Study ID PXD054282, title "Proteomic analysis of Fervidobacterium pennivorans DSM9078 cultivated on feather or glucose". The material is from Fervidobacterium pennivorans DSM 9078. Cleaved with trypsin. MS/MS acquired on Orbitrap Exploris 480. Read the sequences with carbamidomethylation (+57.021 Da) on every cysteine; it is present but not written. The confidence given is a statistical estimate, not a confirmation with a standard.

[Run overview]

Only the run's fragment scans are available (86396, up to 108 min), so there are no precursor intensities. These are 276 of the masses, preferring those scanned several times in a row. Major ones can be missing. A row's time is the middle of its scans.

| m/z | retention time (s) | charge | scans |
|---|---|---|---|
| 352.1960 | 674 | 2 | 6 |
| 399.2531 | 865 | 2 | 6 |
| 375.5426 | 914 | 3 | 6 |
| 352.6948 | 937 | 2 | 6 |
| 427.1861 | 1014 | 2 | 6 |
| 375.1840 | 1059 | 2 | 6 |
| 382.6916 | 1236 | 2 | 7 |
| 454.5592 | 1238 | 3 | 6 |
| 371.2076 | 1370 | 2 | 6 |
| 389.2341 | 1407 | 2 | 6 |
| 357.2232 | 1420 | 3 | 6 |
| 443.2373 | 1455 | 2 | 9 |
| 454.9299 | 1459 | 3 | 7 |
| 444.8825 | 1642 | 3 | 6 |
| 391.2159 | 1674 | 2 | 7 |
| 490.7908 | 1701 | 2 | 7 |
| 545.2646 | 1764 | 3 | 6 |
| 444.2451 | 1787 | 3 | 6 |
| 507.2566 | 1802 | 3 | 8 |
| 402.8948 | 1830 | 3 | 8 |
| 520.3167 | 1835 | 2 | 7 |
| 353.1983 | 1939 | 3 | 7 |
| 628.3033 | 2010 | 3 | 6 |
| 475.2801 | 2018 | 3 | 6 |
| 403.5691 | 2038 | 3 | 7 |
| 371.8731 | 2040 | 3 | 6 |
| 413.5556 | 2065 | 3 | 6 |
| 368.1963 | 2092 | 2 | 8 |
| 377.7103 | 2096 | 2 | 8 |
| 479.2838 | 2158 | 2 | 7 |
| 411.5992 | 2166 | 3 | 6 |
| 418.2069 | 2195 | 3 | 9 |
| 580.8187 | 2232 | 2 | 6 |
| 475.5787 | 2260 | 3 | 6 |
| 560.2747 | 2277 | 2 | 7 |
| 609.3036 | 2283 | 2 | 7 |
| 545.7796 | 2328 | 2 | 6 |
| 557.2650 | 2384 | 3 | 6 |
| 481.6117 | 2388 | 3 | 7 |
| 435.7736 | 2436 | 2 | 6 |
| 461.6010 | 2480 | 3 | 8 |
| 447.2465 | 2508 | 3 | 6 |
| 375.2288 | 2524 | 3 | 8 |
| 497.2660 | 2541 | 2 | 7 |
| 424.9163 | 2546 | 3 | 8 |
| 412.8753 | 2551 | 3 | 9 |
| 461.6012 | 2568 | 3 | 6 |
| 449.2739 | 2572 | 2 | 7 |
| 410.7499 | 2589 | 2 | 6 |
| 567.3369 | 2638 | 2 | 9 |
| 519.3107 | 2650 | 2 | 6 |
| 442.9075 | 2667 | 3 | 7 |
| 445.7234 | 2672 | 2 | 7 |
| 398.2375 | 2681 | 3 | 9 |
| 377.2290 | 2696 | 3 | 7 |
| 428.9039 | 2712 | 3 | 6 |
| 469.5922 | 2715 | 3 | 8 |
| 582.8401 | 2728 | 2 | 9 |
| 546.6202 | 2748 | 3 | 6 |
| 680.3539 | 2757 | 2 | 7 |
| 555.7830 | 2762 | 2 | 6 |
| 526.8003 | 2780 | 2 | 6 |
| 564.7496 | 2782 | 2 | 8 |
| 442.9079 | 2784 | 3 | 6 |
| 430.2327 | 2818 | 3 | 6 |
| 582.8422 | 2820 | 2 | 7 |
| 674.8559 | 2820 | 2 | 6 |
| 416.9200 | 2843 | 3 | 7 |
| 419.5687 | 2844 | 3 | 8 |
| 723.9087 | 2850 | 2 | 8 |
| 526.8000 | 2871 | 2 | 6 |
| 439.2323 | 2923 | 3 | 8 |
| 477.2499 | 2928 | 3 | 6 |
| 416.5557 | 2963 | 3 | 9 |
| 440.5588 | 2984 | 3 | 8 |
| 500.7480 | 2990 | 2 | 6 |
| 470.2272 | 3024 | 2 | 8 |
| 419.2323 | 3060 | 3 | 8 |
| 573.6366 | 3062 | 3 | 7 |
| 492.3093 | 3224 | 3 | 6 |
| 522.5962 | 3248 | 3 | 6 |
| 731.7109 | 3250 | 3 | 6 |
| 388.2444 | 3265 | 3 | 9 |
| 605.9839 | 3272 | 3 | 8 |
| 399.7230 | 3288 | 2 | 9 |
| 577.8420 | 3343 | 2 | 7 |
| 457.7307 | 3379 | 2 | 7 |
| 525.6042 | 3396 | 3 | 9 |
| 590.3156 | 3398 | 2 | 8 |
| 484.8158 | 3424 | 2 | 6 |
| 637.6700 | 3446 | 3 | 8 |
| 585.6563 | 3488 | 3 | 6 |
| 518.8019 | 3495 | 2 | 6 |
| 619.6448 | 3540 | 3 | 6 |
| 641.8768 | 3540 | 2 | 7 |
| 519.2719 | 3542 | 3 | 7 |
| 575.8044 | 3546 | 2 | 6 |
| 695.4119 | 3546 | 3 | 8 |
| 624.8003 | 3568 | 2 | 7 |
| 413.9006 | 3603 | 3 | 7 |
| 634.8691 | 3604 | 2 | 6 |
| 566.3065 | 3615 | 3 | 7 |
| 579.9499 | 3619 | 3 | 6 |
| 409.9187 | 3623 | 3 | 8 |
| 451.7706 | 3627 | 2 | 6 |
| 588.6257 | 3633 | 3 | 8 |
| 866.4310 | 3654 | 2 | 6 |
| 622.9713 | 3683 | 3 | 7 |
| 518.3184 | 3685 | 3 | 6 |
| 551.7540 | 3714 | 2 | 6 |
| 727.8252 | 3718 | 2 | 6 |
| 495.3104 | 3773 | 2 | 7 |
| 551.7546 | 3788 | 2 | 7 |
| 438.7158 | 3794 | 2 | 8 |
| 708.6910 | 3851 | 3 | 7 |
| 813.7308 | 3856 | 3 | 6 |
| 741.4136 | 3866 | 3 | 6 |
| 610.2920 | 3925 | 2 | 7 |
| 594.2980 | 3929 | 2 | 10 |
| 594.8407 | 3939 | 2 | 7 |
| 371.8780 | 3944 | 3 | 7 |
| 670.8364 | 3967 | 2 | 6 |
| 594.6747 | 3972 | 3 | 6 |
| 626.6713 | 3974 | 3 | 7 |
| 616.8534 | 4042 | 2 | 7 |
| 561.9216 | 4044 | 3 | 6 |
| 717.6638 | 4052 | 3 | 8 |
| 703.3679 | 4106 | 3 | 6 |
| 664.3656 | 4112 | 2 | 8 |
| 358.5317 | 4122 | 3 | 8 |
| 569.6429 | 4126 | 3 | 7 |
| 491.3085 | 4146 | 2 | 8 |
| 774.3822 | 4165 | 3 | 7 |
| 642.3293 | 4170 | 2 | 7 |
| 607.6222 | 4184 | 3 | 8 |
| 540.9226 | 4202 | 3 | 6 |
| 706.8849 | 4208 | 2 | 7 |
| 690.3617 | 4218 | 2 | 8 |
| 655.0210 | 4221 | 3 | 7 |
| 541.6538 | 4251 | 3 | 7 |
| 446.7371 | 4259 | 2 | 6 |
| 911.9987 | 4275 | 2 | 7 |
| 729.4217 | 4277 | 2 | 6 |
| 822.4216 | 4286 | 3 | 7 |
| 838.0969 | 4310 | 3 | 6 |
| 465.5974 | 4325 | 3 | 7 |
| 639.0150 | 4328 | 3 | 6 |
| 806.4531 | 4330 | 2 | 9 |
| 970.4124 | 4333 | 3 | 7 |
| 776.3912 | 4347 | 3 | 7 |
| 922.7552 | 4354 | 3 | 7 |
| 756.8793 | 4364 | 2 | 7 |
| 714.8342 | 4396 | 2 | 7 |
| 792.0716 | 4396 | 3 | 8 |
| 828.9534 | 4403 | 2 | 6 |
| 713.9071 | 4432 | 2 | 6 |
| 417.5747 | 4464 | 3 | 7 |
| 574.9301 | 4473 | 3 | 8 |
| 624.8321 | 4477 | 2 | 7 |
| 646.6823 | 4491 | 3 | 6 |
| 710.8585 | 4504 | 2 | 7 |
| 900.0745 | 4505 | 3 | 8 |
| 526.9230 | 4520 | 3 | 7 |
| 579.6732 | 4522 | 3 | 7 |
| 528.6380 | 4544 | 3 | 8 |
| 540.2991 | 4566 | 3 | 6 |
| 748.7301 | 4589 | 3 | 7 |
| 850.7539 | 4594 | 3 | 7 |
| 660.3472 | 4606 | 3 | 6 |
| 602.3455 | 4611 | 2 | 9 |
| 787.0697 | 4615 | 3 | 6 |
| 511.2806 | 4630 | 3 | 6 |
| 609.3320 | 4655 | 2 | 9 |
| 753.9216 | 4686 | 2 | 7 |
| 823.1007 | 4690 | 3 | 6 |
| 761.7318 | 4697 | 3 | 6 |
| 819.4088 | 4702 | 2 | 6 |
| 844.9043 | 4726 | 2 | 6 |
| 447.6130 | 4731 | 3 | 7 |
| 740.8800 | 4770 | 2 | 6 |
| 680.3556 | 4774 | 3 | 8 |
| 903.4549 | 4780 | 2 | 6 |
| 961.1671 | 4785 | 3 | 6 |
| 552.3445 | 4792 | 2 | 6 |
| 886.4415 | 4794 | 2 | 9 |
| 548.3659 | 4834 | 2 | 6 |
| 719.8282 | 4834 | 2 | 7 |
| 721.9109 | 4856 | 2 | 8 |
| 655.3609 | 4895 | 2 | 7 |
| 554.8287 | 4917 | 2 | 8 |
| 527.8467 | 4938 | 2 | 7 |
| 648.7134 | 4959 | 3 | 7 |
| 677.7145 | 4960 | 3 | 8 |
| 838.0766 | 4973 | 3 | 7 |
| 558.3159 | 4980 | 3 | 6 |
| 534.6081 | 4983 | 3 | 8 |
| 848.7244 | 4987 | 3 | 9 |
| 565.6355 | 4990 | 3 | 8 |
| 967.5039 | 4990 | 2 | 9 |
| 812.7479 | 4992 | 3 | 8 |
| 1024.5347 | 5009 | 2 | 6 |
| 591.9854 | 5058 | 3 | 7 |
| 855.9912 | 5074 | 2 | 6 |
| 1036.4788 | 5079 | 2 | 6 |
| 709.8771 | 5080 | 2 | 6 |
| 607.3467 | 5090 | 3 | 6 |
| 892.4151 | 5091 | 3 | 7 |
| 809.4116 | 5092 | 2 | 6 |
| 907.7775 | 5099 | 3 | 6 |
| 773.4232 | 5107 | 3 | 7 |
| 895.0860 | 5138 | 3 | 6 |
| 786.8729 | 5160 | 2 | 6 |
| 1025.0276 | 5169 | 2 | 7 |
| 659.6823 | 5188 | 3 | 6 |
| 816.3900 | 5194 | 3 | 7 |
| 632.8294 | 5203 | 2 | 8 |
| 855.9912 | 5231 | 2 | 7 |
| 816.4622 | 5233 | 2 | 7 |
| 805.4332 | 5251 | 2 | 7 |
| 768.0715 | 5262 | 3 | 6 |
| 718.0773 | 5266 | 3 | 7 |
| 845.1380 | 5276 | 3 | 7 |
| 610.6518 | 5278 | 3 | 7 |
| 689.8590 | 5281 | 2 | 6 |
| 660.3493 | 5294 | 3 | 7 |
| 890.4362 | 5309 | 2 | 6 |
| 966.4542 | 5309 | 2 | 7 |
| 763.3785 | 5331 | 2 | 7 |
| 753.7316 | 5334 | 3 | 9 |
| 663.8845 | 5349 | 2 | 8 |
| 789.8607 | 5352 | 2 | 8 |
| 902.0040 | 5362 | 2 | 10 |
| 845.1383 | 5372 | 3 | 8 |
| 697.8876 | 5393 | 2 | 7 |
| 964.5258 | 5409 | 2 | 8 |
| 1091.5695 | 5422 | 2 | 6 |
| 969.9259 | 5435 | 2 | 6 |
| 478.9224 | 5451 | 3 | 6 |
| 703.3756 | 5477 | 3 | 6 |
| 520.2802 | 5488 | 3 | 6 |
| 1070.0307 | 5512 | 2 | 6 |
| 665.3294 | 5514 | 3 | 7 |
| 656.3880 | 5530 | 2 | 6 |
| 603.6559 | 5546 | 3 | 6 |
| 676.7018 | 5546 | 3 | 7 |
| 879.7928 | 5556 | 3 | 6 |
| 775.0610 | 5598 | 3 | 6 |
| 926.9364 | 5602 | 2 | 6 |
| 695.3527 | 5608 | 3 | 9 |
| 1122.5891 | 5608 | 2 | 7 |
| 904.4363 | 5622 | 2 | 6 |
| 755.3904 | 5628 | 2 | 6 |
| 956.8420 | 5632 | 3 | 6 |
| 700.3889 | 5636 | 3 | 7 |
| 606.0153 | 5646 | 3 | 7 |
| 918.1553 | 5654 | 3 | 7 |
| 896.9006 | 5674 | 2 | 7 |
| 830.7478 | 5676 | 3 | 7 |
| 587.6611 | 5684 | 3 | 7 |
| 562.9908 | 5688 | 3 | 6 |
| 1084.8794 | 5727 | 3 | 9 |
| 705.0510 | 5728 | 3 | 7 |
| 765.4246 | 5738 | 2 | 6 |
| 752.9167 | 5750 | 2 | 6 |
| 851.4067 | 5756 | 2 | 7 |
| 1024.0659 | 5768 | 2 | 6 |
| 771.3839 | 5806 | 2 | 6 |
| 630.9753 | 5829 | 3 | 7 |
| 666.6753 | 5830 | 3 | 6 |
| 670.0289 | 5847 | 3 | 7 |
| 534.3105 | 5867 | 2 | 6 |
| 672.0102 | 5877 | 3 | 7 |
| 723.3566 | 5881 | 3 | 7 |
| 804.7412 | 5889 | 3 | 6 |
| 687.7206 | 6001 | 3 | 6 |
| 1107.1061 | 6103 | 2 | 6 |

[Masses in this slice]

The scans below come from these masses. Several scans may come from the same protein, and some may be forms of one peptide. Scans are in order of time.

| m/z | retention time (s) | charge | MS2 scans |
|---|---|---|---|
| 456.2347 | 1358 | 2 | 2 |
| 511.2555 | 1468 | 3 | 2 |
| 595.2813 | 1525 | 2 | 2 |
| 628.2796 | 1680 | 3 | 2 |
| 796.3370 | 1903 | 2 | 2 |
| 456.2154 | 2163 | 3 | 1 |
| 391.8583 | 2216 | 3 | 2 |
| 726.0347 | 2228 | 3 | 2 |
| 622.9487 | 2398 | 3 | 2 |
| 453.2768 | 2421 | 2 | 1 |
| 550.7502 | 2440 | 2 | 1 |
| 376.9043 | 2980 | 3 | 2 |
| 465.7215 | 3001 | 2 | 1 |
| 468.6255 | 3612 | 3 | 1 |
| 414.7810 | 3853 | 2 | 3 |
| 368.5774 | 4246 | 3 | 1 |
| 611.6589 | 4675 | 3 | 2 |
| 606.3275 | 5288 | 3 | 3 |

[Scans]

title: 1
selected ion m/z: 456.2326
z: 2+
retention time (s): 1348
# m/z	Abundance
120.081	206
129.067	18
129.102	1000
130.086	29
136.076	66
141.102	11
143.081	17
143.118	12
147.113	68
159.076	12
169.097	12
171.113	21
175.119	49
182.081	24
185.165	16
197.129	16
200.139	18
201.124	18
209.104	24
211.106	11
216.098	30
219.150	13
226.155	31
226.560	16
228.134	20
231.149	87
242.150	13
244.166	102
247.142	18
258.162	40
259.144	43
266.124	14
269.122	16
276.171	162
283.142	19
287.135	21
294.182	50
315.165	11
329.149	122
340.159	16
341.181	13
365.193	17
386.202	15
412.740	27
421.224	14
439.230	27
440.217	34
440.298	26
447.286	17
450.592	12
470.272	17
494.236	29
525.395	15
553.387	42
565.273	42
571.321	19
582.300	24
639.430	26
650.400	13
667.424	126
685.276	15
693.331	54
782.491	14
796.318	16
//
Explained peaks: 209.104 b2+ +AH | 266.124 b3+ +G | 365.193 b4+ +V | 494.236 b5+ +E | 565.273 b6+ +A | 283.142 b6++ | 693.331 b7+ +Q | 201.124 y2-H2O+
Putative peptide: AHGVEAQLS
Confidence in the match: 0.60
Competing matches: anything else (confidence 0.40)

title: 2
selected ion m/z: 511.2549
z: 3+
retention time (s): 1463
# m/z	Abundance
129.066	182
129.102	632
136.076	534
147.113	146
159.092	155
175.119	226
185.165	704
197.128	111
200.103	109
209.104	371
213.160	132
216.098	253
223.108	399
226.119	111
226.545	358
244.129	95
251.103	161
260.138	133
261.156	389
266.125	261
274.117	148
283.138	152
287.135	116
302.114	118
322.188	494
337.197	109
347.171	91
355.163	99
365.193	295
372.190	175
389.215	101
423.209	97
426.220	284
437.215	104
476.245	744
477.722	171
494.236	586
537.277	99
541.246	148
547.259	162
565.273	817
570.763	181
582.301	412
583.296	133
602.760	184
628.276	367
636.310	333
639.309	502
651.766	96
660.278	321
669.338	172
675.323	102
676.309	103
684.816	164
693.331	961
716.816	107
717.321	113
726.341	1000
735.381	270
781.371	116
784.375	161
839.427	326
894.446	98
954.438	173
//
Explained peaks: 147.113 y1+ +K | 261.156 y2+ +N | 389.215 y3+ +Q | 476.245 y4+ +S | 639.309 y5+ +Y | 726.341 y6+ +S | 839.427 y7+ +L | 209.104 b2+ +AH | 266.125 b3+ +G | 365.193 b4+ +V | 494.236 b5+ +E | 565.273 b6+ +A | 283.138 b6++ | 693.331 b7+ +Q | 347.171 b7++ | 636.310 b12++ | 129.102 y1-H2O+ | 244.129 y2-NH3+ | 372.190 y3-NH3+ | 355.163 y6-NH3++ | 547.259 b6-H2O+ | 675.323 b7-H2O+ | 676.309 b7-NH3+ | 684.816 b13-NH3++ | 337.197 a4+ | 537.277 a6+ | 200.103 internal AQ | 216.098 internal SQ | 223.108 internal SY-CO | 251.103 internal SY | 136.076 imm(Y)
Putative peptide: AHGVEAQLSYSQNK
Confidence in the match: 0.99

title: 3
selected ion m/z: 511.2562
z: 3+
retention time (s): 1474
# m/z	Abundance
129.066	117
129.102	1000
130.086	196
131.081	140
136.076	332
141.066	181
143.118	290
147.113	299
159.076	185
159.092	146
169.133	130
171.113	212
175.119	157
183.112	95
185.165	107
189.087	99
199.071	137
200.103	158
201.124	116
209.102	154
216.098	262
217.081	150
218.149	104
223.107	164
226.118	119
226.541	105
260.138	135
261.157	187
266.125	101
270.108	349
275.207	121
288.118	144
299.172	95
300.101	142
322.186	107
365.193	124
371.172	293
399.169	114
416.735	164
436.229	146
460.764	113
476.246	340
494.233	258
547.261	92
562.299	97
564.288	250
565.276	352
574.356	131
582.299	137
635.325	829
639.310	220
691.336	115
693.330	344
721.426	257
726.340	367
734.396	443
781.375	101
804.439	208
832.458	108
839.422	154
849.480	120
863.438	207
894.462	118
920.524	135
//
The same precursor as scan 2 and at about the same time. Shared peaks include scan 2's b6+, b7+, y1+, y2+, y4+, y5+, y6+ and y7+.
Explained peaks: 147.113 y1+ +K | 261.157 y2+ +N | 131.081 y2++ | 476.246 y4+ +SQ | 639.310 y5+ +Y | 726.340 y6+ +S | 839.422 y7+ +L | 209.102 b2+ +AH | 266.125 b3+ +G | 365.193 b4+ +V | 494.233 b5+ +E | 565.276 b6+ +A | 693.330 b7+ +Q | 129.102 y1-H2O+ | 130.086 y1-NH3+ | 547.261 b6-H2O+ | 136.076 imm(Y)
Putative peptide: AHGVEAQLSYSQNK
Confidence in the match: 0.99

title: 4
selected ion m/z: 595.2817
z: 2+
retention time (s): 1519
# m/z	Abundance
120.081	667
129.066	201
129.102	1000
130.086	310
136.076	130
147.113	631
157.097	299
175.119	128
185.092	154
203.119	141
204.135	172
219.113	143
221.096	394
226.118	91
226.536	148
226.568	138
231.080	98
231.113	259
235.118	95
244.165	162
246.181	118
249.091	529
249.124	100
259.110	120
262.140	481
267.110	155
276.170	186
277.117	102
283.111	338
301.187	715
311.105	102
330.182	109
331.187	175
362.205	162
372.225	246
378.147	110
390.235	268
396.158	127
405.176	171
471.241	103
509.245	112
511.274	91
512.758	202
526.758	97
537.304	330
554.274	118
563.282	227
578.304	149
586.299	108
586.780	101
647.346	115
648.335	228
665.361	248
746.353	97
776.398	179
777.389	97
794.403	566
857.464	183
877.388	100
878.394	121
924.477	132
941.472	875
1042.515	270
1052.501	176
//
Explained peaks: 147.113 y1+ +K | 262.140 y2+ +D | 390.235 y3+ +K | 537.304 y4+ +F | 665.361 y5+ +Q | 794.403 y6+ +E | 941.472 y7+ +F | 471.241 y7++ | 1042.515 y8+ +T | 249.091 b2+ +M(+15.99)T | 396.158 b3+ +F | 129.102 y1-H2O+ | 130.086 y1-NH3+ | 372.225 y3-H2O+ | 647.346 y5-H2O+ | 648.335 y5-NH3+ | 776.398 y6-H2O+ | 512.758 y8-H2O++ | 185.092 b2-CH4SO+ | 231.080 b2-H2O+ | 378.147 b3-H2O+ | 221.096 a2+ | 563.282 prec-CH4SO++ | 231.113 internal TF-H2O | 249.124 internal TF | 259.110 internal FE-H2O | 276.170 internal FK | 277.117 internal FE | 405.176 internal FEQ | 120.081 imm(F)
Putative peptide: M(+15.99)TFEQFKDK
Confidence in the match: 0.99

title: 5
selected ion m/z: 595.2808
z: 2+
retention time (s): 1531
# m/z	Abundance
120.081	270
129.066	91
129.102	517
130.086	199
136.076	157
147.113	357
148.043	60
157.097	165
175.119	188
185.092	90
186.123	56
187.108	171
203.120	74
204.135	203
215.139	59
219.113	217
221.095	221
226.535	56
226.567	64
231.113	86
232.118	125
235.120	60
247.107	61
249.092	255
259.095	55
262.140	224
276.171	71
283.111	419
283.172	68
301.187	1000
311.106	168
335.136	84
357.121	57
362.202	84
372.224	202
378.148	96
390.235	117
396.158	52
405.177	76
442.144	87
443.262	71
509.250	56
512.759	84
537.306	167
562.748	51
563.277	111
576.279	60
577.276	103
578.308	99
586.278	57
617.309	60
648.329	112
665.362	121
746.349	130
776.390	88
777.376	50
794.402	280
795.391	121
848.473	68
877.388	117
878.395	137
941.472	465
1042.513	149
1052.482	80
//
Same precursor as scan 4 and at about the same time. The peaks in common include that scan's y1+, y2+, y3+, y4+, y5+, y6+, y7+ and y8+.
Explained peaks: 147.113 y1+ +K | 262.140 y2+ +D | 390.235 y3+ +K | 537.306 y4+ +F | 665.362 y5+ +Q | 794.402 y6+ +E | 941.472 y7+ +F | 1042.513 y8+ +T | 249.092 b2+ +M(+15.99)T | 396.158 b3+ +F | 129.102 y1-H2O+ | 130.086 y1-NH3+ | 372.224 y3-H2O+ | 648.329 y5-NH3+ | 776.390 y6-H2O+ | 777.376 y6-NH3+ | 512.759 y8-H2O++ | 185.092 b2-CH4SO+ | 378.148 b3-H2O+ | 221.095 a2+ | 586.278 prec-H2O++ | 405.177 internal FEQ | 120.081 imm(F)
Putative peptide: M(+15.99)TFEQFKDK
Confidence in the match: 0.99

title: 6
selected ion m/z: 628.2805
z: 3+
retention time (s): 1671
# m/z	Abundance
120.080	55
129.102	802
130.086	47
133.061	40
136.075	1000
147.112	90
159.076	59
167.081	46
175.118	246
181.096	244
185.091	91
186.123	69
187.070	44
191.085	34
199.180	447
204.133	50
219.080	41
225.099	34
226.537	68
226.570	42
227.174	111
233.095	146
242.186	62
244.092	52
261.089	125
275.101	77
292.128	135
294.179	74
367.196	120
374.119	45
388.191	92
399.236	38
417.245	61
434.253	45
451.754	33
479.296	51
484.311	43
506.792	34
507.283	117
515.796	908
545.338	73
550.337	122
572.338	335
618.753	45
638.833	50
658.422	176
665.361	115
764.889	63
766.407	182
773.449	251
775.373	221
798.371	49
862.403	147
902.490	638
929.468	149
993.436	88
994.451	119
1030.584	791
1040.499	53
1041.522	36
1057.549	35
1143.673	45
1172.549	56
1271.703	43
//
Explained peaks: 147.112 y1+ +K | 294.179 y2+ +F | 479.296 y4+ +GK | 550.337 y5+ +A | 665.361 y6+ +D | 766.407 y7+ +T | 929.468 y8+ +Y | 1172.549 y10+ +DQ | 292.128 b2+ +YQ | 129.102 y1-H2O+ | 130.086 y1-NH3+ | 1040.499 y9-NH3+ | 275.101 b2-NH3+ | 244.092 internal DAG | 120.080 imm(F) | 136.075 imm(Y)
Putative peptide: YQNGTM(+15.99)DQYTDAGKFK
Confidence in the match: 0.99

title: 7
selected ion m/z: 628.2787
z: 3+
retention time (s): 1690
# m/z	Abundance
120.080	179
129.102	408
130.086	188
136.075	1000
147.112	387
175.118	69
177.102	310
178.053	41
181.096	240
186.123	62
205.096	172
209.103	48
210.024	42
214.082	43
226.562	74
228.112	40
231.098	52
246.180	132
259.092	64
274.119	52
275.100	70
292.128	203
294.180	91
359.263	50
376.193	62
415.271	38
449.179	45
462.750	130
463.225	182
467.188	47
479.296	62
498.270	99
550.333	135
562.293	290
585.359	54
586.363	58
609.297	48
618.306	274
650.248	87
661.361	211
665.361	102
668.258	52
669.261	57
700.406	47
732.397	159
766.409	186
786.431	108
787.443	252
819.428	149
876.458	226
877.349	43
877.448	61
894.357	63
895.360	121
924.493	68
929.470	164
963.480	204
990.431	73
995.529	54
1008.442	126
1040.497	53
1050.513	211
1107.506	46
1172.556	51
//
The same precursor as scan 6 and at about the same time. Recurring here: that scan's y1+, y2+, y4+, y5+, y6+, y7+, y8+ and y10+.
Explained peaks: 147.112 y1+ +K | 294.180 y2+ +F | 479.296 y4+ +GK | 550.333 y5+ +A | 665.361 y6+ +D | 766.409 y7+ +T | 929.470 y8+ +Y | 1172.556 y10+ +DQ | 292.128 b2+ +YQ | 129.102 y1-H2O+ | 130.086 y1-NH3+ | 1040.497 y9-NH3+ | 274.119 b2-H2O+ | 275.100 b2-NH3+ | 120.080 imm(F) | 136.075 imm(Y)
Putative peptide: YQNGTM(+15.99)DQYTDAGKFK
Confidence in the match: 0.99

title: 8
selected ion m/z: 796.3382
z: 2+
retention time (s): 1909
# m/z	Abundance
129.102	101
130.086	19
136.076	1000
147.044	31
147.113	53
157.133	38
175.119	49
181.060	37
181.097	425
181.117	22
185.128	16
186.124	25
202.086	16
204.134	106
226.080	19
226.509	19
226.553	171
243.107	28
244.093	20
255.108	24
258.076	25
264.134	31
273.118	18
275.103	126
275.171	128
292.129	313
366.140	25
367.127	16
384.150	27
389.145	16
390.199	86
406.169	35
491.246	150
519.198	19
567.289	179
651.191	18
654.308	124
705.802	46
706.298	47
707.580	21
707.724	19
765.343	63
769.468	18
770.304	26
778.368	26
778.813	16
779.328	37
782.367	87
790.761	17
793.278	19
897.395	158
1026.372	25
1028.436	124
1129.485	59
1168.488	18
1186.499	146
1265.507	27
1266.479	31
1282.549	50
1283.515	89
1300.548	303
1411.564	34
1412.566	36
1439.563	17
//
Explained peaks: 147.113 y1+ +K | 204.134 y2+ +G | 275.171 y3+ +A | 390.199 y4+ +D | 491.246 y5+ +T | 654.308 y6+ +Y | 782.367 y7+ +Q | 897.395 y8+ +D | 1028.436 y9+ +M | 1129.485 y10+ +T | 1186.499 y11+ +G | 1300.548 y12+ +N | 292.129 b2+ +YQ | 406.169 b3+ +N | 129.102 y1-H2O+ | 130.086 y1-NH3+ | 186.124 y2-H2O+ | 765.343 y7-NH3+ | 1168.488 y11-H2O+ | 1283.515 y12-NH3+ | 705.802 y13-H2O++ | 706.298 y13-NH3++ | 275.103 b2-NH3+ | 389.145 b3-NH3+ | 793.278 b7-NH3+ | 264.134 a2+ | 243.107 internal QN | 244.093 internal DQ | 255.108 internal NGT-H2O | 273.118 internal NGT | 136.076 imm(Y)
Putative peptide: YQNGTMDQYTDAGK
Confidence in the match: 0.99

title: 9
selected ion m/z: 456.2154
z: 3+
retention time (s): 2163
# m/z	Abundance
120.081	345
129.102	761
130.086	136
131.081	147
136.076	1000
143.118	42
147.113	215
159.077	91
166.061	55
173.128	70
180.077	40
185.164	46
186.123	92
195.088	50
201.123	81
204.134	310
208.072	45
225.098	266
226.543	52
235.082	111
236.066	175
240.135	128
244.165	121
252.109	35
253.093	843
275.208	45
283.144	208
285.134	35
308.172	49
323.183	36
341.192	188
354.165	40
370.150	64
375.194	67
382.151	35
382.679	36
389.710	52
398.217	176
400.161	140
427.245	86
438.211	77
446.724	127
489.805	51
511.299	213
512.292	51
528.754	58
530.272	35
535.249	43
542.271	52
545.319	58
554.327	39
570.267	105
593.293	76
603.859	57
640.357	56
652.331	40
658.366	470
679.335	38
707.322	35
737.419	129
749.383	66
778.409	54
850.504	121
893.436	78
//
Explained peaks: 147.113 y1+ +K | 244.165 y2+ +P | 593.293 y5+ +GEY | 778.409 y7+ +GK | 389.710 y7++ | 893.436 y8+ +D | 528.754 y9++ +Y | 129.102 y1-H2O+ | 130.086 y1-NH3+ | 438.211 y8-H2O++ | 283.144 a2+ | 120.081 imm(F) | 136.076 imm(Y)
Putative peptide: YFYDGKGEYPK
Confidence in the match: 0.95

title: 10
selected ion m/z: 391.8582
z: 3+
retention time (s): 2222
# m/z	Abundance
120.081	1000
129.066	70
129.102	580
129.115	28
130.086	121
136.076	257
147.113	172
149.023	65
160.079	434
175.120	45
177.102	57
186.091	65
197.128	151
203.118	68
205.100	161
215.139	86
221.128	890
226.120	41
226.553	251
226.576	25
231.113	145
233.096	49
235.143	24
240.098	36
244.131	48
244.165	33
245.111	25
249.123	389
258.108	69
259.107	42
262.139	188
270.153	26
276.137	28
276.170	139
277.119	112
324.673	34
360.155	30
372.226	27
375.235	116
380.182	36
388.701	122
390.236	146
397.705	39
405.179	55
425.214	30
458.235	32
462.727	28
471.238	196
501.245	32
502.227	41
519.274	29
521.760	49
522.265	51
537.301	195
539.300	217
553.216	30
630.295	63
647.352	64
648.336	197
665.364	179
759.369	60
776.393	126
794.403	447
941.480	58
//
Compared with scan 5, the neutral mass is about 15.99 Da lighter. Recurring here: that scan's y1+, y2+, y3+, y4+, y5+, y6+ and y7+. Shifted by that mass: that scan's b2+ to 233.096.
Explained peaks: 147.113 y1+ +K | 262.139 y2+ +D | 390.236 y3+ +K | 537.301 y4+ +F | 665.364 y5+ +Q | 794.403 y6+ +E | 397.705 y6++ | 941.480 y7+ +F | 471.238 y7++ | 521.760 y8++ +T | 233.096 b2+ +MT | 129.102 y1-H2O+ | 130.086 y1-NH3+ | 244.131 y2-H2O+ | 245.111 y2-NH3+ | 372.226 y3-H2O+ | 647.352 y5-H2O+ | 648.336 y5-NH3+ | 324.673 y5-NH3++ | 776.393 y6-H2O+ | 388.701 y6-H2O++ | 462.727 y7-NH3++ | 205.100 a2+ | 221.128 internal TF-CO | 231.113 internal TF-H2O | 240.098 internal EQ-H2O | 249.123 internal TF | 258.108 internal EQ | 259.107 internal FE-H2O | 276.170 internal FK | 277.119 internal FE | 405.179 internal FEQ | 120.081 imm(F) | 522.265 y8++ isotope
Putative peptide: MTFEQFKDK
Confidence in the match: 0.99

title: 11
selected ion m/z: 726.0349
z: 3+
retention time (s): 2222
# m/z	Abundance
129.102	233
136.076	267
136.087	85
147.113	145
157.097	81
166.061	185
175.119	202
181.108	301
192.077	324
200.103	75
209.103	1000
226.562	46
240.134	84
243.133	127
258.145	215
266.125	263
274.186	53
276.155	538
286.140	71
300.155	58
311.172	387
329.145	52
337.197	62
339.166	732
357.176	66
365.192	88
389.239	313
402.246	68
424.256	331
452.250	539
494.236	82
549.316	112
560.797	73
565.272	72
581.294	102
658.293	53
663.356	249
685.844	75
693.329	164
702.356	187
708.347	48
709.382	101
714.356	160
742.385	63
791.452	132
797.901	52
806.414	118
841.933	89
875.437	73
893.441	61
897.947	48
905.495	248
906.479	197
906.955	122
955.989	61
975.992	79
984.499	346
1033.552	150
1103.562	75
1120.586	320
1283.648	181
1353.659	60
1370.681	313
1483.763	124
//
Against scan 3, the neutral mass is about 644.34 Da heavier. Shared peaks include scan 3's b2+, b3+, b4+, b5+, b6+ and b7+. Moved by the same mass: that scan's y1+ to 791.452 (y6+ here), y2+ to 905.495 (y7+ here), y4+ to 1120.586 (y9+ here), y5+ to 1283.648 (y10+ here), y6+ to 1370.681 (y11+ here).
Explained peaks: 175.119 y1+ +R | 274.186 y2+ +V | 402.246 y3+ +Q | 549.316 y4+ +F | 663.356 y5+ +N | 791.452 y6+ +K | 905.495 y7+ +N | 1033.552 y8+ +Q | 1120.586 y9+ +S | 560.797 y9++ | 1283.648 y10+ +Y | 1370.681 y11+ +S | 685.844 y11++ | 1483.763 y12+ +L | 742.385 y12++ | 841.933 y14++ +AQ | 955.989 y16++ +VE | 984.499 y17++ +G | 702.356 y18+++ +H | 209.103 b2+ +AH | 266.125 b3+ +G | 365.192 b4+ +V | 494.236 b5+ +E | 565.272 b6+ +A | 693.329 b7+ +Q | 806.414 b8+ +L | 893.441 b9+ +S | 1103.562 y9-NH3+ | 1353.659 y11-NH3+ | 797.901 y13-NH3++ | 897.947 y15-NH3++ | 975.992 y17-NH3++ | 875.437 b9-H2O+ | 181.108 a2+ | 337.197 a4+ | 129.102 internal GV-CO | 157.097 internal GV | 200.103 internal AQ | 286.140 internal GVE | 300.155 internal VEA | 329.145 internal EAQ | 357.176 internal GVEA | 136.076 imm(Y)
Putative peptide: AHGVEAQLSYSQNKNFQVR
Confidence in the match: 0.99

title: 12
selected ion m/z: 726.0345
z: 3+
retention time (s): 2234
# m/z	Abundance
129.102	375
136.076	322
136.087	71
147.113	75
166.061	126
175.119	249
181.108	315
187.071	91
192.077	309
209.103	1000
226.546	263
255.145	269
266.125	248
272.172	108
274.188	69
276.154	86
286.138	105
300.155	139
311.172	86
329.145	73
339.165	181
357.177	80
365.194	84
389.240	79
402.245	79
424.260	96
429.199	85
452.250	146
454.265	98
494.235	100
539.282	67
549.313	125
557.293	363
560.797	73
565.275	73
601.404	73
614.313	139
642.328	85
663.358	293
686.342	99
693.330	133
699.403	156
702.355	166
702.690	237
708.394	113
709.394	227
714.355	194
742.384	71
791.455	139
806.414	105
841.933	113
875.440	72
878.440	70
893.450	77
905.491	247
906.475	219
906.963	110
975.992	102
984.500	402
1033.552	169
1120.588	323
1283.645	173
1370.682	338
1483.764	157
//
Same precursor as scan 11 and at about the same time. The peaks in common include that scan's y9++, y10+, y11+, y12+, y12++, y14++, y17++ and y18+++.
Explained peaks: 175.119 y1+ +R | 274.188 y2+ +V | 402.245 y3+ +Q | 549.313 y4+ +F | 663.358 y5+ +N | 791.455 y6+ +K | 905.491 y7+ +N | 1033.552 y8+ +Q | 1120.588 y9+ +S | 560.797 y9++ | 1283.645 y10+ +Y | 642.328 y10++ | 1370.682 y11+ +S | 1483.764 y12+ +L | 742.384 y12++ | 841.933 y14++ +AQ | 984.500 y17++ +GVE | 702.355 y18+++ +H | 209.103 b2+ +AH | 266.125 b3+ +G | 365.194 b4+ +V | 494.235 b5+ +E | 565.275 b6+ +A | 693.330 b7+ +Q | 806.414 b8+ +L | 893.450 b9+ +S | 975.992 y17-NH3++ | 875.440 b9-H2O+ | 181.108 a2+ | 286.138 internal GVE | 300.155 internal VEA | 329.145 internal EAQ | 357.177 internal GVEA | 136.076 imm(Y) | 702.690 y18+++ isotope
Putative peptide: AHGVEAQLSYSQNKNFQVR
Confidence in the match: 0.99

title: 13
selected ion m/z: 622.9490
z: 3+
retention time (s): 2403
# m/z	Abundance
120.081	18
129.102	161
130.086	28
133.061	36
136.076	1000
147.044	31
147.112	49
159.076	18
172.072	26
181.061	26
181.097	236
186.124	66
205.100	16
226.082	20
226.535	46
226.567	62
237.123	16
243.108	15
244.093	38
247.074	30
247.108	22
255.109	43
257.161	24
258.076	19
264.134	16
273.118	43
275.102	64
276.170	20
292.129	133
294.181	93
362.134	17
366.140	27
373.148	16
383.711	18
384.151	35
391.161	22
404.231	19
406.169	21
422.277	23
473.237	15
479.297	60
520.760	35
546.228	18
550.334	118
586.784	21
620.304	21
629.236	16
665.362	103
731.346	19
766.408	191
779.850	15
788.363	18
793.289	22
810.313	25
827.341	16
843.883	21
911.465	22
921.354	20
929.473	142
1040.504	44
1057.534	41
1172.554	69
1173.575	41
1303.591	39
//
Relative to scan 7, this peptide measures about 15.99 Da lighter. Shared peaks include that scan's y1+, y2+, y4+, y5+, y6+, y7+, y8+ and y10+.
Explained peaks: 147.112 y1+ +K | 294.181 y2+ +F | 422.277 y3+ +K | 479.297 y4+ +G | 550.334 y5+ +A | 665.362 y6+ +D | 766.408 y7+ +T | 383.711 y7++ | 929.473 y8+ +Y | 1057.534 y9+ +Q | 1172.554 y10+ +D | 586.784 y10++ | 1303.591 y11+ +M | 731.346 y13++ +GT | 788.363 y14++ +N | 292.129 b2+ +YQ | 406.169 b3+ +N | 810.313 b7+ | 129.102 y1-H2O+ | 130.086 y1-NH3+ | 276.170 y2-H2O+ | 911.465 y8-H2O+ | 1040.504 y9-NH3+ | 520.760 y9-NH3++ | 779.850 y14-NH3++ | 843.883 y15-NH3++ | 275.102 b2-NH3+ | 546.228 b5-H2O+ | 793.289 b7-NH3+ | 921.354 b8-NH3+ | 264.134 a2+ | 159.076 internal GT | 172.072 internal NG | 186.124 internal GK | 243.108 internal QN | 244.093 internal DQ | 247.074 internal MD | 255.109 internal NGT-H2O | 257.161 internal AGK | 273.118 internal NGT | 404.231 internal AGKF | 120.081 imm(F) | 136.076 imm(Y)
Putative peptide: YQNGTMDQYTDAGKFK
Confidence in the match: 0.99

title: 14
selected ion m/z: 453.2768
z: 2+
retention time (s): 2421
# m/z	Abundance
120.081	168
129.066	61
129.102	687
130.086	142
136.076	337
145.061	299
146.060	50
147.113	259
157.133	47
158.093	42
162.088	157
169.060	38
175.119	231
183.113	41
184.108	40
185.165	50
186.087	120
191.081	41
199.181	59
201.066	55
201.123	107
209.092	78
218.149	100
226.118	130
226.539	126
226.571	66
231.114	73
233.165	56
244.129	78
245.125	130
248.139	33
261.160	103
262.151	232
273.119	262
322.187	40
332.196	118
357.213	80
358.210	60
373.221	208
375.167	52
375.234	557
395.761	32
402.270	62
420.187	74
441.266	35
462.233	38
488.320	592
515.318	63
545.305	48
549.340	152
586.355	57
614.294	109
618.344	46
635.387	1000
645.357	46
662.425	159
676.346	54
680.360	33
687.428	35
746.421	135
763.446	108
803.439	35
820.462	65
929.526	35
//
Explained peaks: 147.113 y1+ +K | 218.149 y2+ +A | 402.270 y4+ +AL | 549.340 y5+ +F | 662.425 y6+ +I | 395.761 y7++ +K | 244.129 b2+ +DK | 357.213 b3+ +I | 129.102 y1-H2O+ | 130.086 y1-NH3+ | 201.123 y2-NH3+ | 226.118 b2-H2O+ | 120.081 imm(F)
Putative peptide: DKIFALAK
Confidence in the match: 0.99
Looks chimeric with: SGQFIISR, 2+, precursor 454.25. Ions: 145.061 b2+ | 175.119 y1+ | 262.151 y2+ | 273.119 b3+ | 375.234 y3+ | 420.187 b4+ | 488.320 y4+ | 635.387 y5+ | 763.446 y6+ | 820.462 y7+

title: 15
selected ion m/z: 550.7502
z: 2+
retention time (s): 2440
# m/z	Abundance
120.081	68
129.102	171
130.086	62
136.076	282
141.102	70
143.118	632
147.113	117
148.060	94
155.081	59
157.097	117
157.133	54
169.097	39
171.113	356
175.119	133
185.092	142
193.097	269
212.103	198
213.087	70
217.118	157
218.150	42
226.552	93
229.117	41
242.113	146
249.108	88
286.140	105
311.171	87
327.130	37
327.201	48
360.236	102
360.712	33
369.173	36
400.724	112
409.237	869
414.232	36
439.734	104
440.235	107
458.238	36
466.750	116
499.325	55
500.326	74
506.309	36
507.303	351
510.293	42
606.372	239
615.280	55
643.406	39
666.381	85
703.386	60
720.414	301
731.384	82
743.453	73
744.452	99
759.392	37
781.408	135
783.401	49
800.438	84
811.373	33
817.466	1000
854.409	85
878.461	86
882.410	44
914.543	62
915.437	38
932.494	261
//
Explained peaks: 148.060 y1+ +E | 249.108 y2+ +T | 414.232 b4+ | 136.076 imm(Y)
Putative peptide: DGKLGMSYTE
Confidence in the match: 0.35
Competing matches: anything else (confidence 0.65)

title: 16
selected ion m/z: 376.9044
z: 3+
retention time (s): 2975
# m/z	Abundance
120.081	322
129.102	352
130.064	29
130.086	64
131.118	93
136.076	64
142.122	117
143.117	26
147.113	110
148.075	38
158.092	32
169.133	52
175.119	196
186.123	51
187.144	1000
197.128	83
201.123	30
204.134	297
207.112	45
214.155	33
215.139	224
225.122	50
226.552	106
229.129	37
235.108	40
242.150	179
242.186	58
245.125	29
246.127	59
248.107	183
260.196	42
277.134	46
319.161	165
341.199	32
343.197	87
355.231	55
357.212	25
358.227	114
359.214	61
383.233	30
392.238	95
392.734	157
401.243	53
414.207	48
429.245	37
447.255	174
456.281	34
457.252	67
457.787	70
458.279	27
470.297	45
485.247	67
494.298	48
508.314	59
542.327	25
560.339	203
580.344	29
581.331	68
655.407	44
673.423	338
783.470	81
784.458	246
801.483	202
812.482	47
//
Explained peaks: 147.113 y1+ +K | 204.134 y2+ +G | 319.161 y3+ +D | 447.255 y4+ +K | 560.339 y5+ +L | 673.423 y6+ +L | 801.483 y7+ +Q | 401.243 y7++ | 457.787 y8++ +L | 508.314 y9++ +T | 215.139 b2+ +IT | 456.281 b4+ +LQ | 129.102 y1-H2O+ | 130.086 y1-NH3+ | 186.123 y2-H2O+ | 429.245 y4-H2O+ | 542.327 y5-H2O+ | 655.407 y6-H2O+ | 783.470 y7-H2O+ | 784.458 y7-NH3+ | 392.238 y7-H2O++ | 392.734 y7-NH3++ | 197.128 b2-H2O+ | 187.144 a2+ | 214.155 internal LQ-CO | 242.150 internal LQ | 242.186 internal LK | 343.197 internal TLQ | 355.231 internal LQL | 357.212 internal LKD | 470.297 internal LLKD
Putative peptide: ITLQLLKDGK
Confidence in the match: 0.99

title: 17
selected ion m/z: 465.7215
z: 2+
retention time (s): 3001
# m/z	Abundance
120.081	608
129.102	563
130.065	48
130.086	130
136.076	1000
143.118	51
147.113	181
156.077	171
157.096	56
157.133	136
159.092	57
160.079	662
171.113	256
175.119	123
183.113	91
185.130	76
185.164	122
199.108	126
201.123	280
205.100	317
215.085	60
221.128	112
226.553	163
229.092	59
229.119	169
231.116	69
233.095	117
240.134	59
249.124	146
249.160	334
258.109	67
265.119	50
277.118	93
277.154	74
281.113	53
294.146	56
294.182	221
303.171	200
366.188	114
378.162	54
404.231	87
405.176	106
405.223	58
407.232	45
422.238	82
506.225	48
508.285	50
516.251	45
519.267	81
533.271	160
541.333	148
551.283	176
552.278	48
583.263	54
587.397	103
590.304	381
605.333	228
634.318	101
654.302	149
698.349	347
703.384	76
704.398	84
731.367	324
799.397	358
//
Relative to scan 10, this peptide measures about 243.12 Da lighter. Shared peaks include that scan's b2+ and y1+. Shifted by that mass: that scan's y4+ to 294.182 (y2+ here), y5+ to 422.238 (y3+ here), y6+ to 551.283 (y4+ here), y7+ to 698.349 (y5+ here).
Explained peaks: 147.113 y1+ +K | 294.182 y2+ +F | 422.238 y3+ +Q | 551.283 y4+ +E | 698.349 y5+ +F | 799.397 y6+ +T | 233.095 b2+ +MT | 129.102 y1-H2O+ | 130.086 y1-NH3+ | 277.154 y2-NH3+ | 404.231 y3-H2O+ | 533.271 y4-H2O+ | 215.085 b2-H2O+ | 205.100 a2+ | 405.176 internal FEQ | 506.225 internal TFEQ | 120.081 imm(F)
Putative peptide: MTFEQFK
Confidence in the match: 0.99

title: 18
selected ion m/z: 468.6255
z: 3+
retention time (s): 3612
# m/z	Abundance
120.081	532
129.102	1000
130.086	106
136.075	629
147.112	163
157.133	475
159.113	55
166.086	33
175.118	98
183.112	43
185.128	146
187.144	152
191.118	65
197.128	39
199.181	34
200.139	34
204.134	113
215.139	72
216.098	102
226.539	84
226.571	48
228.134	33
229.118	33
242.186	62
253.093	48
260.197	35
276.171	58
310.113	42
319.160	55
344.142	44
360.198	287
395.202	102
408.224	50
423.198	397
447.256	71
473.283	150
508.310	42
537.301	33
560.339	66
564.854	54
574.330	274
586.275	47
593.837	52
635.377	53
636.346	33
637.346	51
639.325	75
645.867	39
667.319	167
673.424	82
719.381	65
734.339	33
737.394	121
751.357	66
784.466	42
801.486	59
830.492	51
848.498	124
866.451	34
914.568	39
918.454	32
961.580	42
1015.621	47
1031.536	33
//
Compared with scan 16, the neutral mass is about 275.16 Da heavier. The peaks in common include scan 16's y1+, y2+, y3+, y4+, y5+, y6+, y7+ and y9++.
Explained peaks: 147.112 y1+ +K | 204.134 y2+ +G | 319.160 y3+ +D | 447.256 y4+ +K | 560.339 y5+ +L | 673.424 y6+ +L | 801.486 y7+ +Q | 914.568 y8+ +L | 1015.621 y9+ +T | 508.310 y9++ | 564.854 y10++ +I | 276.171 b2+ +FK | 129.102 y1-H2O+ | 130.086 y1-NH3+ | 120.081 imm(F)
Putative peptide: FKITLQLLKDGK
Confidence in the match: 0.99

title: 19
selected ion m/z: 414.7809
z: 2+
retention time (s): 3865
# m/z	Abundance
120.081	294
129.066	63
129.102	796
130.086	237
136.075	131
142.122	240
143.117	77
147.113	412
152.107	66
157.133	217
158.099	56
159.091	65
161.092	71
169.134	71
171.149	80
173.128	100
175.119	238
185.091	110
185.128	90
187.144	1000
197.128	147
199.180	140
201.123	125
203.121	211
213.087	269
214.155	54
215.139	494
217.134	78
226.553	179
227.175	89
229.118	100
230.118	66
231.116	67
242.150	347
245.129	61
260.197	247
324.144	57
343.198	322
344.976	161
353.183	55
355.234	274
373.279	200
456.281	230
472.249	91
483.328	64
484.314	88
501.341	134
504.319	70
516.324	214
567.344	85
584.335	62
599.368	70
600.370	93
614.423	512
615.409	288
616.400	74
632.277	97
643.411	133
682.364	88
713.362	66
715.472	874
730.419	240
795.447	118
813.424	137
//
Compared with scan 16, this peptide measures about 300.14 Da lighter. Recurring here: that scan's b2+, b4+ and y1+. Moved by the same mass: scan 16's y5+ to 260.197 (y2+ here), y6+ to 373.279 (y3+ here), y7+ to 501.341 (y4+ here).
Explained peaks: 147.113 y1+ +K | 260.197 y2+ +L | 373.279 y3+ +L | 501.341 y4+ +Q | 614.423 y5+ +L | 715.472 y6+ +T | 215.139 b2+ +IT | 456.281 b4+ +LQ | 129.102 y1-H2O+ | 130.086 y1-NH3+ | 483.328 y4-H2O+ | 484.314 y4-NH3+ | 197.128 b2-H2O+ | 187.144 a2+ | 343.198 internal TLQ | 355.234 internal LQL
Putative peptide: ITLQLLK
Confidence in the match: 0.98

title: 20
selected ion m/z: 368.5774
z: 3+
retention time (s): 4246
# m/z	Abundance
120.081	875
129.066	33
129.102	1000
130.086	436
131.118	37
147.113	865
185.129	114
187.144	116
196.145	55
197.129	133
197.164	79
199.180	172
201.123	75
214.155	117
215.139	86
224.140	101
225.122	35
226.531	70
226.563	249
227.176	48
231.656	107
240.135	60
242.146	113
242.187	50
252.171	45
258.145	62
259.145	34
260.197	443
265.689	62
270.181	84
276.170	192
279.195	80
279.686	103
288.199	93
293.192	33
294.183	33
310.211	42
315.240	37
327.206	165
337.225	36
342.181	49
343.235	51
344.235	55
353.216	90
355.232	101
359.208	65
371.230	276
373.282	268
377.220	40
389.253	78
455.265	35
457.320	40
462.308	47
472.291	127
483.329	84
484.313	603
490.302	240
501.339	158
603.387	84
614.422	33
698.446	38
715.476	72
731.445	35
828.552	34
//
Compared with scan 19, this peptide measures about 275.16 Da heavier. Shared peaks include scan 19's y1+, y2+, y3+, y4+, y5+ and y6+. Moved by the same mass: scan 19's b2+ to 490.302 (b4+ here), b4+ to 731.445 (b6+ here).
Explained peaks: 147.113 y1+ +K | 260.197 y2+ +L | 373.282 y3+ +L | 187.144 y3++ | 501.339 y4+ +Q | 614.422 y5+ +L | 715.476 y6+ +T | 828.552 y7+ +I | 276.170 b2+ +FK | 389.253 b3+ +I | 490.302 b4+ +T | 603.387 b5+ +L | 731.445 b6+ +Q | 129.102 y1-H2O+ | 130.086 y1-NH3+ | 242.187 y2-H2O+ | 483.329 y4-H2O+ | 484.313 y4-NH3+ | 698.446 y6-NH3+ | 259.145 b2-NH3+ | 472.291 b4-H2O+ | 293.192 b5-H2O++ | 462.308 a4+ | 197.129 internal IT-H2O | 199.180 internal LL-CO | 215.139 internal IT | 227.176 internal LL | 343.235 internal KIT | 355.232 internal LQL | 120.081 imm(F)
Putative peptide: FKITLQLLK
Confidence in the match: 0.99

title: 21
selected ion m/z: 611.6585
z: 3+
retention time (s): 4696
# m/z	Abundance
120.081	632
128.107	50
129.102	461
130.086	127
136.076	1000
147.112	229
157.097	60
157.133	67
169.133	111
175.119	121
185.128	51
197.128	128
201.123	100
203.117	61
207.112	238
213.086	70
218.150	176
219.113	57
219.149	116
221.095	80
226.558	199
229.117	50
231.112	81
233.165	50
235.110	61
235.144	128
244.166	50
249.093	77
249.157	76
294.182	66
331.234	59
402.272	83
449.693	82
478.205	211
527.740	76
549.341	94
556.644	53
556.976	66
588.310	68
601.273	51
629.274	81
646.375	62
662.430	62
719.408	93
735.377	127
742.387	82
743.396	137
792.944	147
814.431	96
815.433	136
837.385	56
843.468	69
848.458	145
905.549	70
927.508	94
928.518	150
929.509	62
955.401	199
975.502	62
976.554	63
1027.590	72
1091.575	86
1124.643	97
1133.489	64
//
Against scan 4, the neutral mass is about 643.40 Da heavier. The peaks in common include that scan's b2+ and y1+. Moved by the same mass, divided by the ion's charge: that scan's y2+ to 905.549 (y8+ here), y7++ to 792.944 (y13++ here).
Explained peaks: 147.112 y1+ +K | 218.150 y2+ +A | 331.234 y3+ +L | 402.272 y4+ +A | 549.341 y5+ +F | 662.430 y6+ +I | 905.549 y8+ +DK | 719.408 y12++ | 792.944 y13++ +F | 843.468 y14++ +T | 249.093 b2+ +M(+15.99)T | 129.102 y1-H2O+ | 130.086 y1-NH3+ | 201.123 y2-NH3+ | 646.375 y11-NH3++ | 221.095 a2+ | 120.081 imm(F)
Putative peptide: M(+15.99)TFEQFKDKIFALAK
Confidence in the match: 0.99

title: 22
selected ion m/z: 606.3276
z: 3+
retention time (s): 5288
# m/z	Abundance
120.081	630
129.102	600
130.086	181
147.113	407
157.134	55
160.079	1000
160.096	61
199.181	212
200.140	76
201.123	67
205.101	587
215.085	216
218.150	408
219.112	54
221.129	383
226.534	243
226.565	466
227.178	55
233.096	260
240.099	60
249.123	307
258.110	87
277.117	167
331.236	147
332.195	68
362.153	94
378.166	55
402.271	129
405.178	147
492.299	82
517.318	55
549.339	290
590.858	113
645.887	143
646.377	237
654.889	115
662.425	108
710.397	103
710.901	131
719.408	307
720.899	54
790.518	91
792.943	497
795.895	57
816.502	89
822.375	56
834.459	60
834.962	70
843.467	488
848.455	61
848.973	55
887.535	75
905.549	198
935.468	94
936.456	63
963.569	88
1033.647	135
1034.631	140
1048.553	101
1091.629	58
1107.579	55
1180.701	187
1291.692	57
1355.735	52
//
Against scan 21, this peptide measures about 15.99 Da lighter. The peaks in common include scan 21's y3+, y4+, y5+, y6+, y8+, y12++, y13++ and y14++. Shifted by that mass: that scan's b2+ to 233.096.
Explained peaks: 147.113 y1+ +K | 218.150 y2+ +A | 331.236 y3+ +L | 402.271 y4+ +A | 549.339 y5+ +F | 662.425 y6+ +I | 790.518 y7+ +K | 905.549 y8+ +D | 1033.647 y9+ +K | 1180.701 y10+ +F | 590.858 y10++ | 654.889 y11++ +Q | 719.408 y12++ +E | 792.943 y13++ +F | 843.467 y14++ +T | 233.096 b2+ +MT | 129.102 y1-H2O+ | 130.086 y1-NH3+ | 200.140 y2-H2O+ | 201.123 y2-NH3+ | 887.535 y8-H2O+ | 645.887 y11-H2O++ | 646.377 y11-NH3++ | 710.397 y12-H2O++ | 710.901 y12-NH3++ | 834.459 y14-H2O++ | 834.962 y14-NH3++ | 215.085 b2-H2O+ | 362.153 b3-H2O+ | 205.101 a2+ | 219.112 internal FA | 221.129 internal TF-CO | 240.099 internal EQ-H2O | 249.123 internal TF | 258.110 internal EQ | 277.117 internal FE | 332.195 internal IFA | 378.166 internal TFE | 405.178 internal FEQ | 120.081 imm(F)
Putative peptide: MTFEQFKDKIFALAK
Confidence in the match: 0.99

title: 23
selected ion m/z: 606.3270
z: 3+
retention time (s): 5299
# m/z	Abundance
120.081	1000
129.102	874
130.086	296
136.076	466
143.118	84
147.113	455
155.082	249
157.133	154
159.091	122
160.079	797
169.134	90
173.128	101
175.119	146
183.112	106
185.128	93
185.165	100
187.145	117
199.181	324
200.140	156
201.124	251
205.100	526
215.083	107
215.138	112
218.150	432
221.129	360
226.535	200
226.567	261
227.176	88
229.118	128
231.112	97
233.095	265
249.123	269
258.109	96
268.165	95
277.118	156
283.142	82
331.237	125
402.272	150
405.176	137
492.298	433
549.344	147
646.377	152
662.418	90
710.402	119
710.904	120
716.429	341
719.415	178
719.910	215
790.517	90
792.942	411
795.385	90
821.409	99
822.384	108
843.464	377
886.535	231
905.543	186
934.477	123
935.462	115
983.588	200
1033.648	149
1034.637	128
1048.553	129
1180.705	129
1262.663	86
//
The same precursor as scan 22 and at about the same time. Shared peaks include scan 22's y6+, y7+, y8+, y9+, y10+, y12++, y13++ and y14++.
Explained peaks: 147.113 y1+ +K | 218.150 y2+ +A | 331.237 y3+ +L | 402.272 y4+ +A | 549.344 y5+ +F | 662.418 y6+ +I | 790.517 y7+ +K | 905.543 y8+ +D | 1033.648 y9+ +K | 1180.705 y10+ +F | 719.415 y12++ +EQ | 792.942 y13++ +F | 843.464 y14++ +T | 233.095 b2+ +MT | 129.102 y1-H2O+ | 130.086 y1-NH3+ | 200.140 y2-H2O+ | 201.124 y2-NH3+ | 646.377 y11-NH3++ | 710.402 y12-H2O++ | 710.904 y12-NH3++ | 215.083 b2-H2O+ | 205.100 a2+ | 157.133 internal AL-CO | 185.128 internal AL | 221.129 internal TF-CO | 231.112 internal TF-H2O | 249.123 internal TF | 258.109 internal EQ | 277.118 internal FE | 405.176 internal FEQ | 120.081 imm(F) | 719.910 y12++ isotope
Putative peptide: MTFEQFKDKIFALAK
Confidence in the match: 0.99

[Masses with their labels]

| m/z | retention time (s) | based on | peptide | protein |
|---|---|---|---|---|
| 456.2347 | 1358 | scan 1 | AHGVEAQLS (uncertain) | Zn-dependent protease-like protein (H9UEL4), if the peptide is right |
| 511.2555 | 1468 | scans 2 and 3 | AHGVEAQLSYSQNK | Zn-dependent protease-like protein (H9UEL4) |
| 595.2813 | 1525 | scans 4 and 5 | M(+15.99)TFEQFKDK | Zn-dependent protease-like protein (H9UEL4) |
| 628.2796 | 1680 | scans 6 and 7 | YQNGTM(+15.99)DQYTDAGKFK | Zn-dependent protease-like protein (H9UEL4) |
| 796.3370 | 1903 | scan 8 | YQNGTMDQYTDAGK | Zn-dependent protease-like protein (H9UEL4) |
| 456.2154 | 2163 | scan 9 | YFYDGKGEYPK | Zn-dependent protease-like protein (H9UEL4) |
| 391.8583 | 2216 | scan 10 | MTFEQFKDK | Zn-dependent protease-like protein (H9UEL4) |
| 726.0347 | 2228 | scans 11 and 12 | AHGVEAQLSYSQNKNFQVR | Zn-dependent protease-like protein (H9UEL4) |
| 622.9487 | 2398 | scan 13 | YQNGTMDQYTDAGKFK | Zn-dependent protease-like protein (H9UEL4) |
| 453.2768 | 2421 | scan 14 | DKIFALAK | Zn-dependent protease-like protein (H9UEL4) |
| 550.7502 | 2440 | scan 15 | DGKLGMSYTE (only a guess) | Zn-dependent protease-like protein (H9UEL4), if the peptide is right |
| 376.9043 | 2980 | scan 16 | ITLQLLKDGK | Zn-dependent protease-like protein (H9UEL4) |
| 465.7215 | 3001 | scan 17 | MTFEQFK | Zn-dependent protease-like protein (H9UEL4) |
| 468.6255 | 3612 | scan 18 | FKITLQLLKDGK | Zn-dependent protease-like protein (H9UEL4) |
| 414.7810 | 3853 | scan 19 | ITLQLLK | Zn-dependent protease-like protein (H9UEL4) |
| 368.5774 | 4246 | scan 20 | FKITLQLLK | Zn-dependent protease-like protein (H9UEL4) |
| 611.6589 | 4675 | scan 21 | M(+15.99)TFEQFKDKIFALAK | Zn-dependent protease-like protein (H9UEL4) |
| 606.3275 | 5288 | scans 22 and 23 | MTFEQFKDKIFALAK | Zn-dependent protease-like protein (H9UEL4) |

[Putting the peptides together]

- Scans 2, 3, 4, 5, 6, 7, 8, 9, 10, 11, 12, 13, 14, 16, 17, 18, 19, 20, 21, 22 and 23: 13 peptides of Zn-dependent protease-like protein (Ferpe_1908, H9UEL4). These scans cover residues 1-60 and 93-103 of its 435 residues. Scans 1 and 15 may belong here too.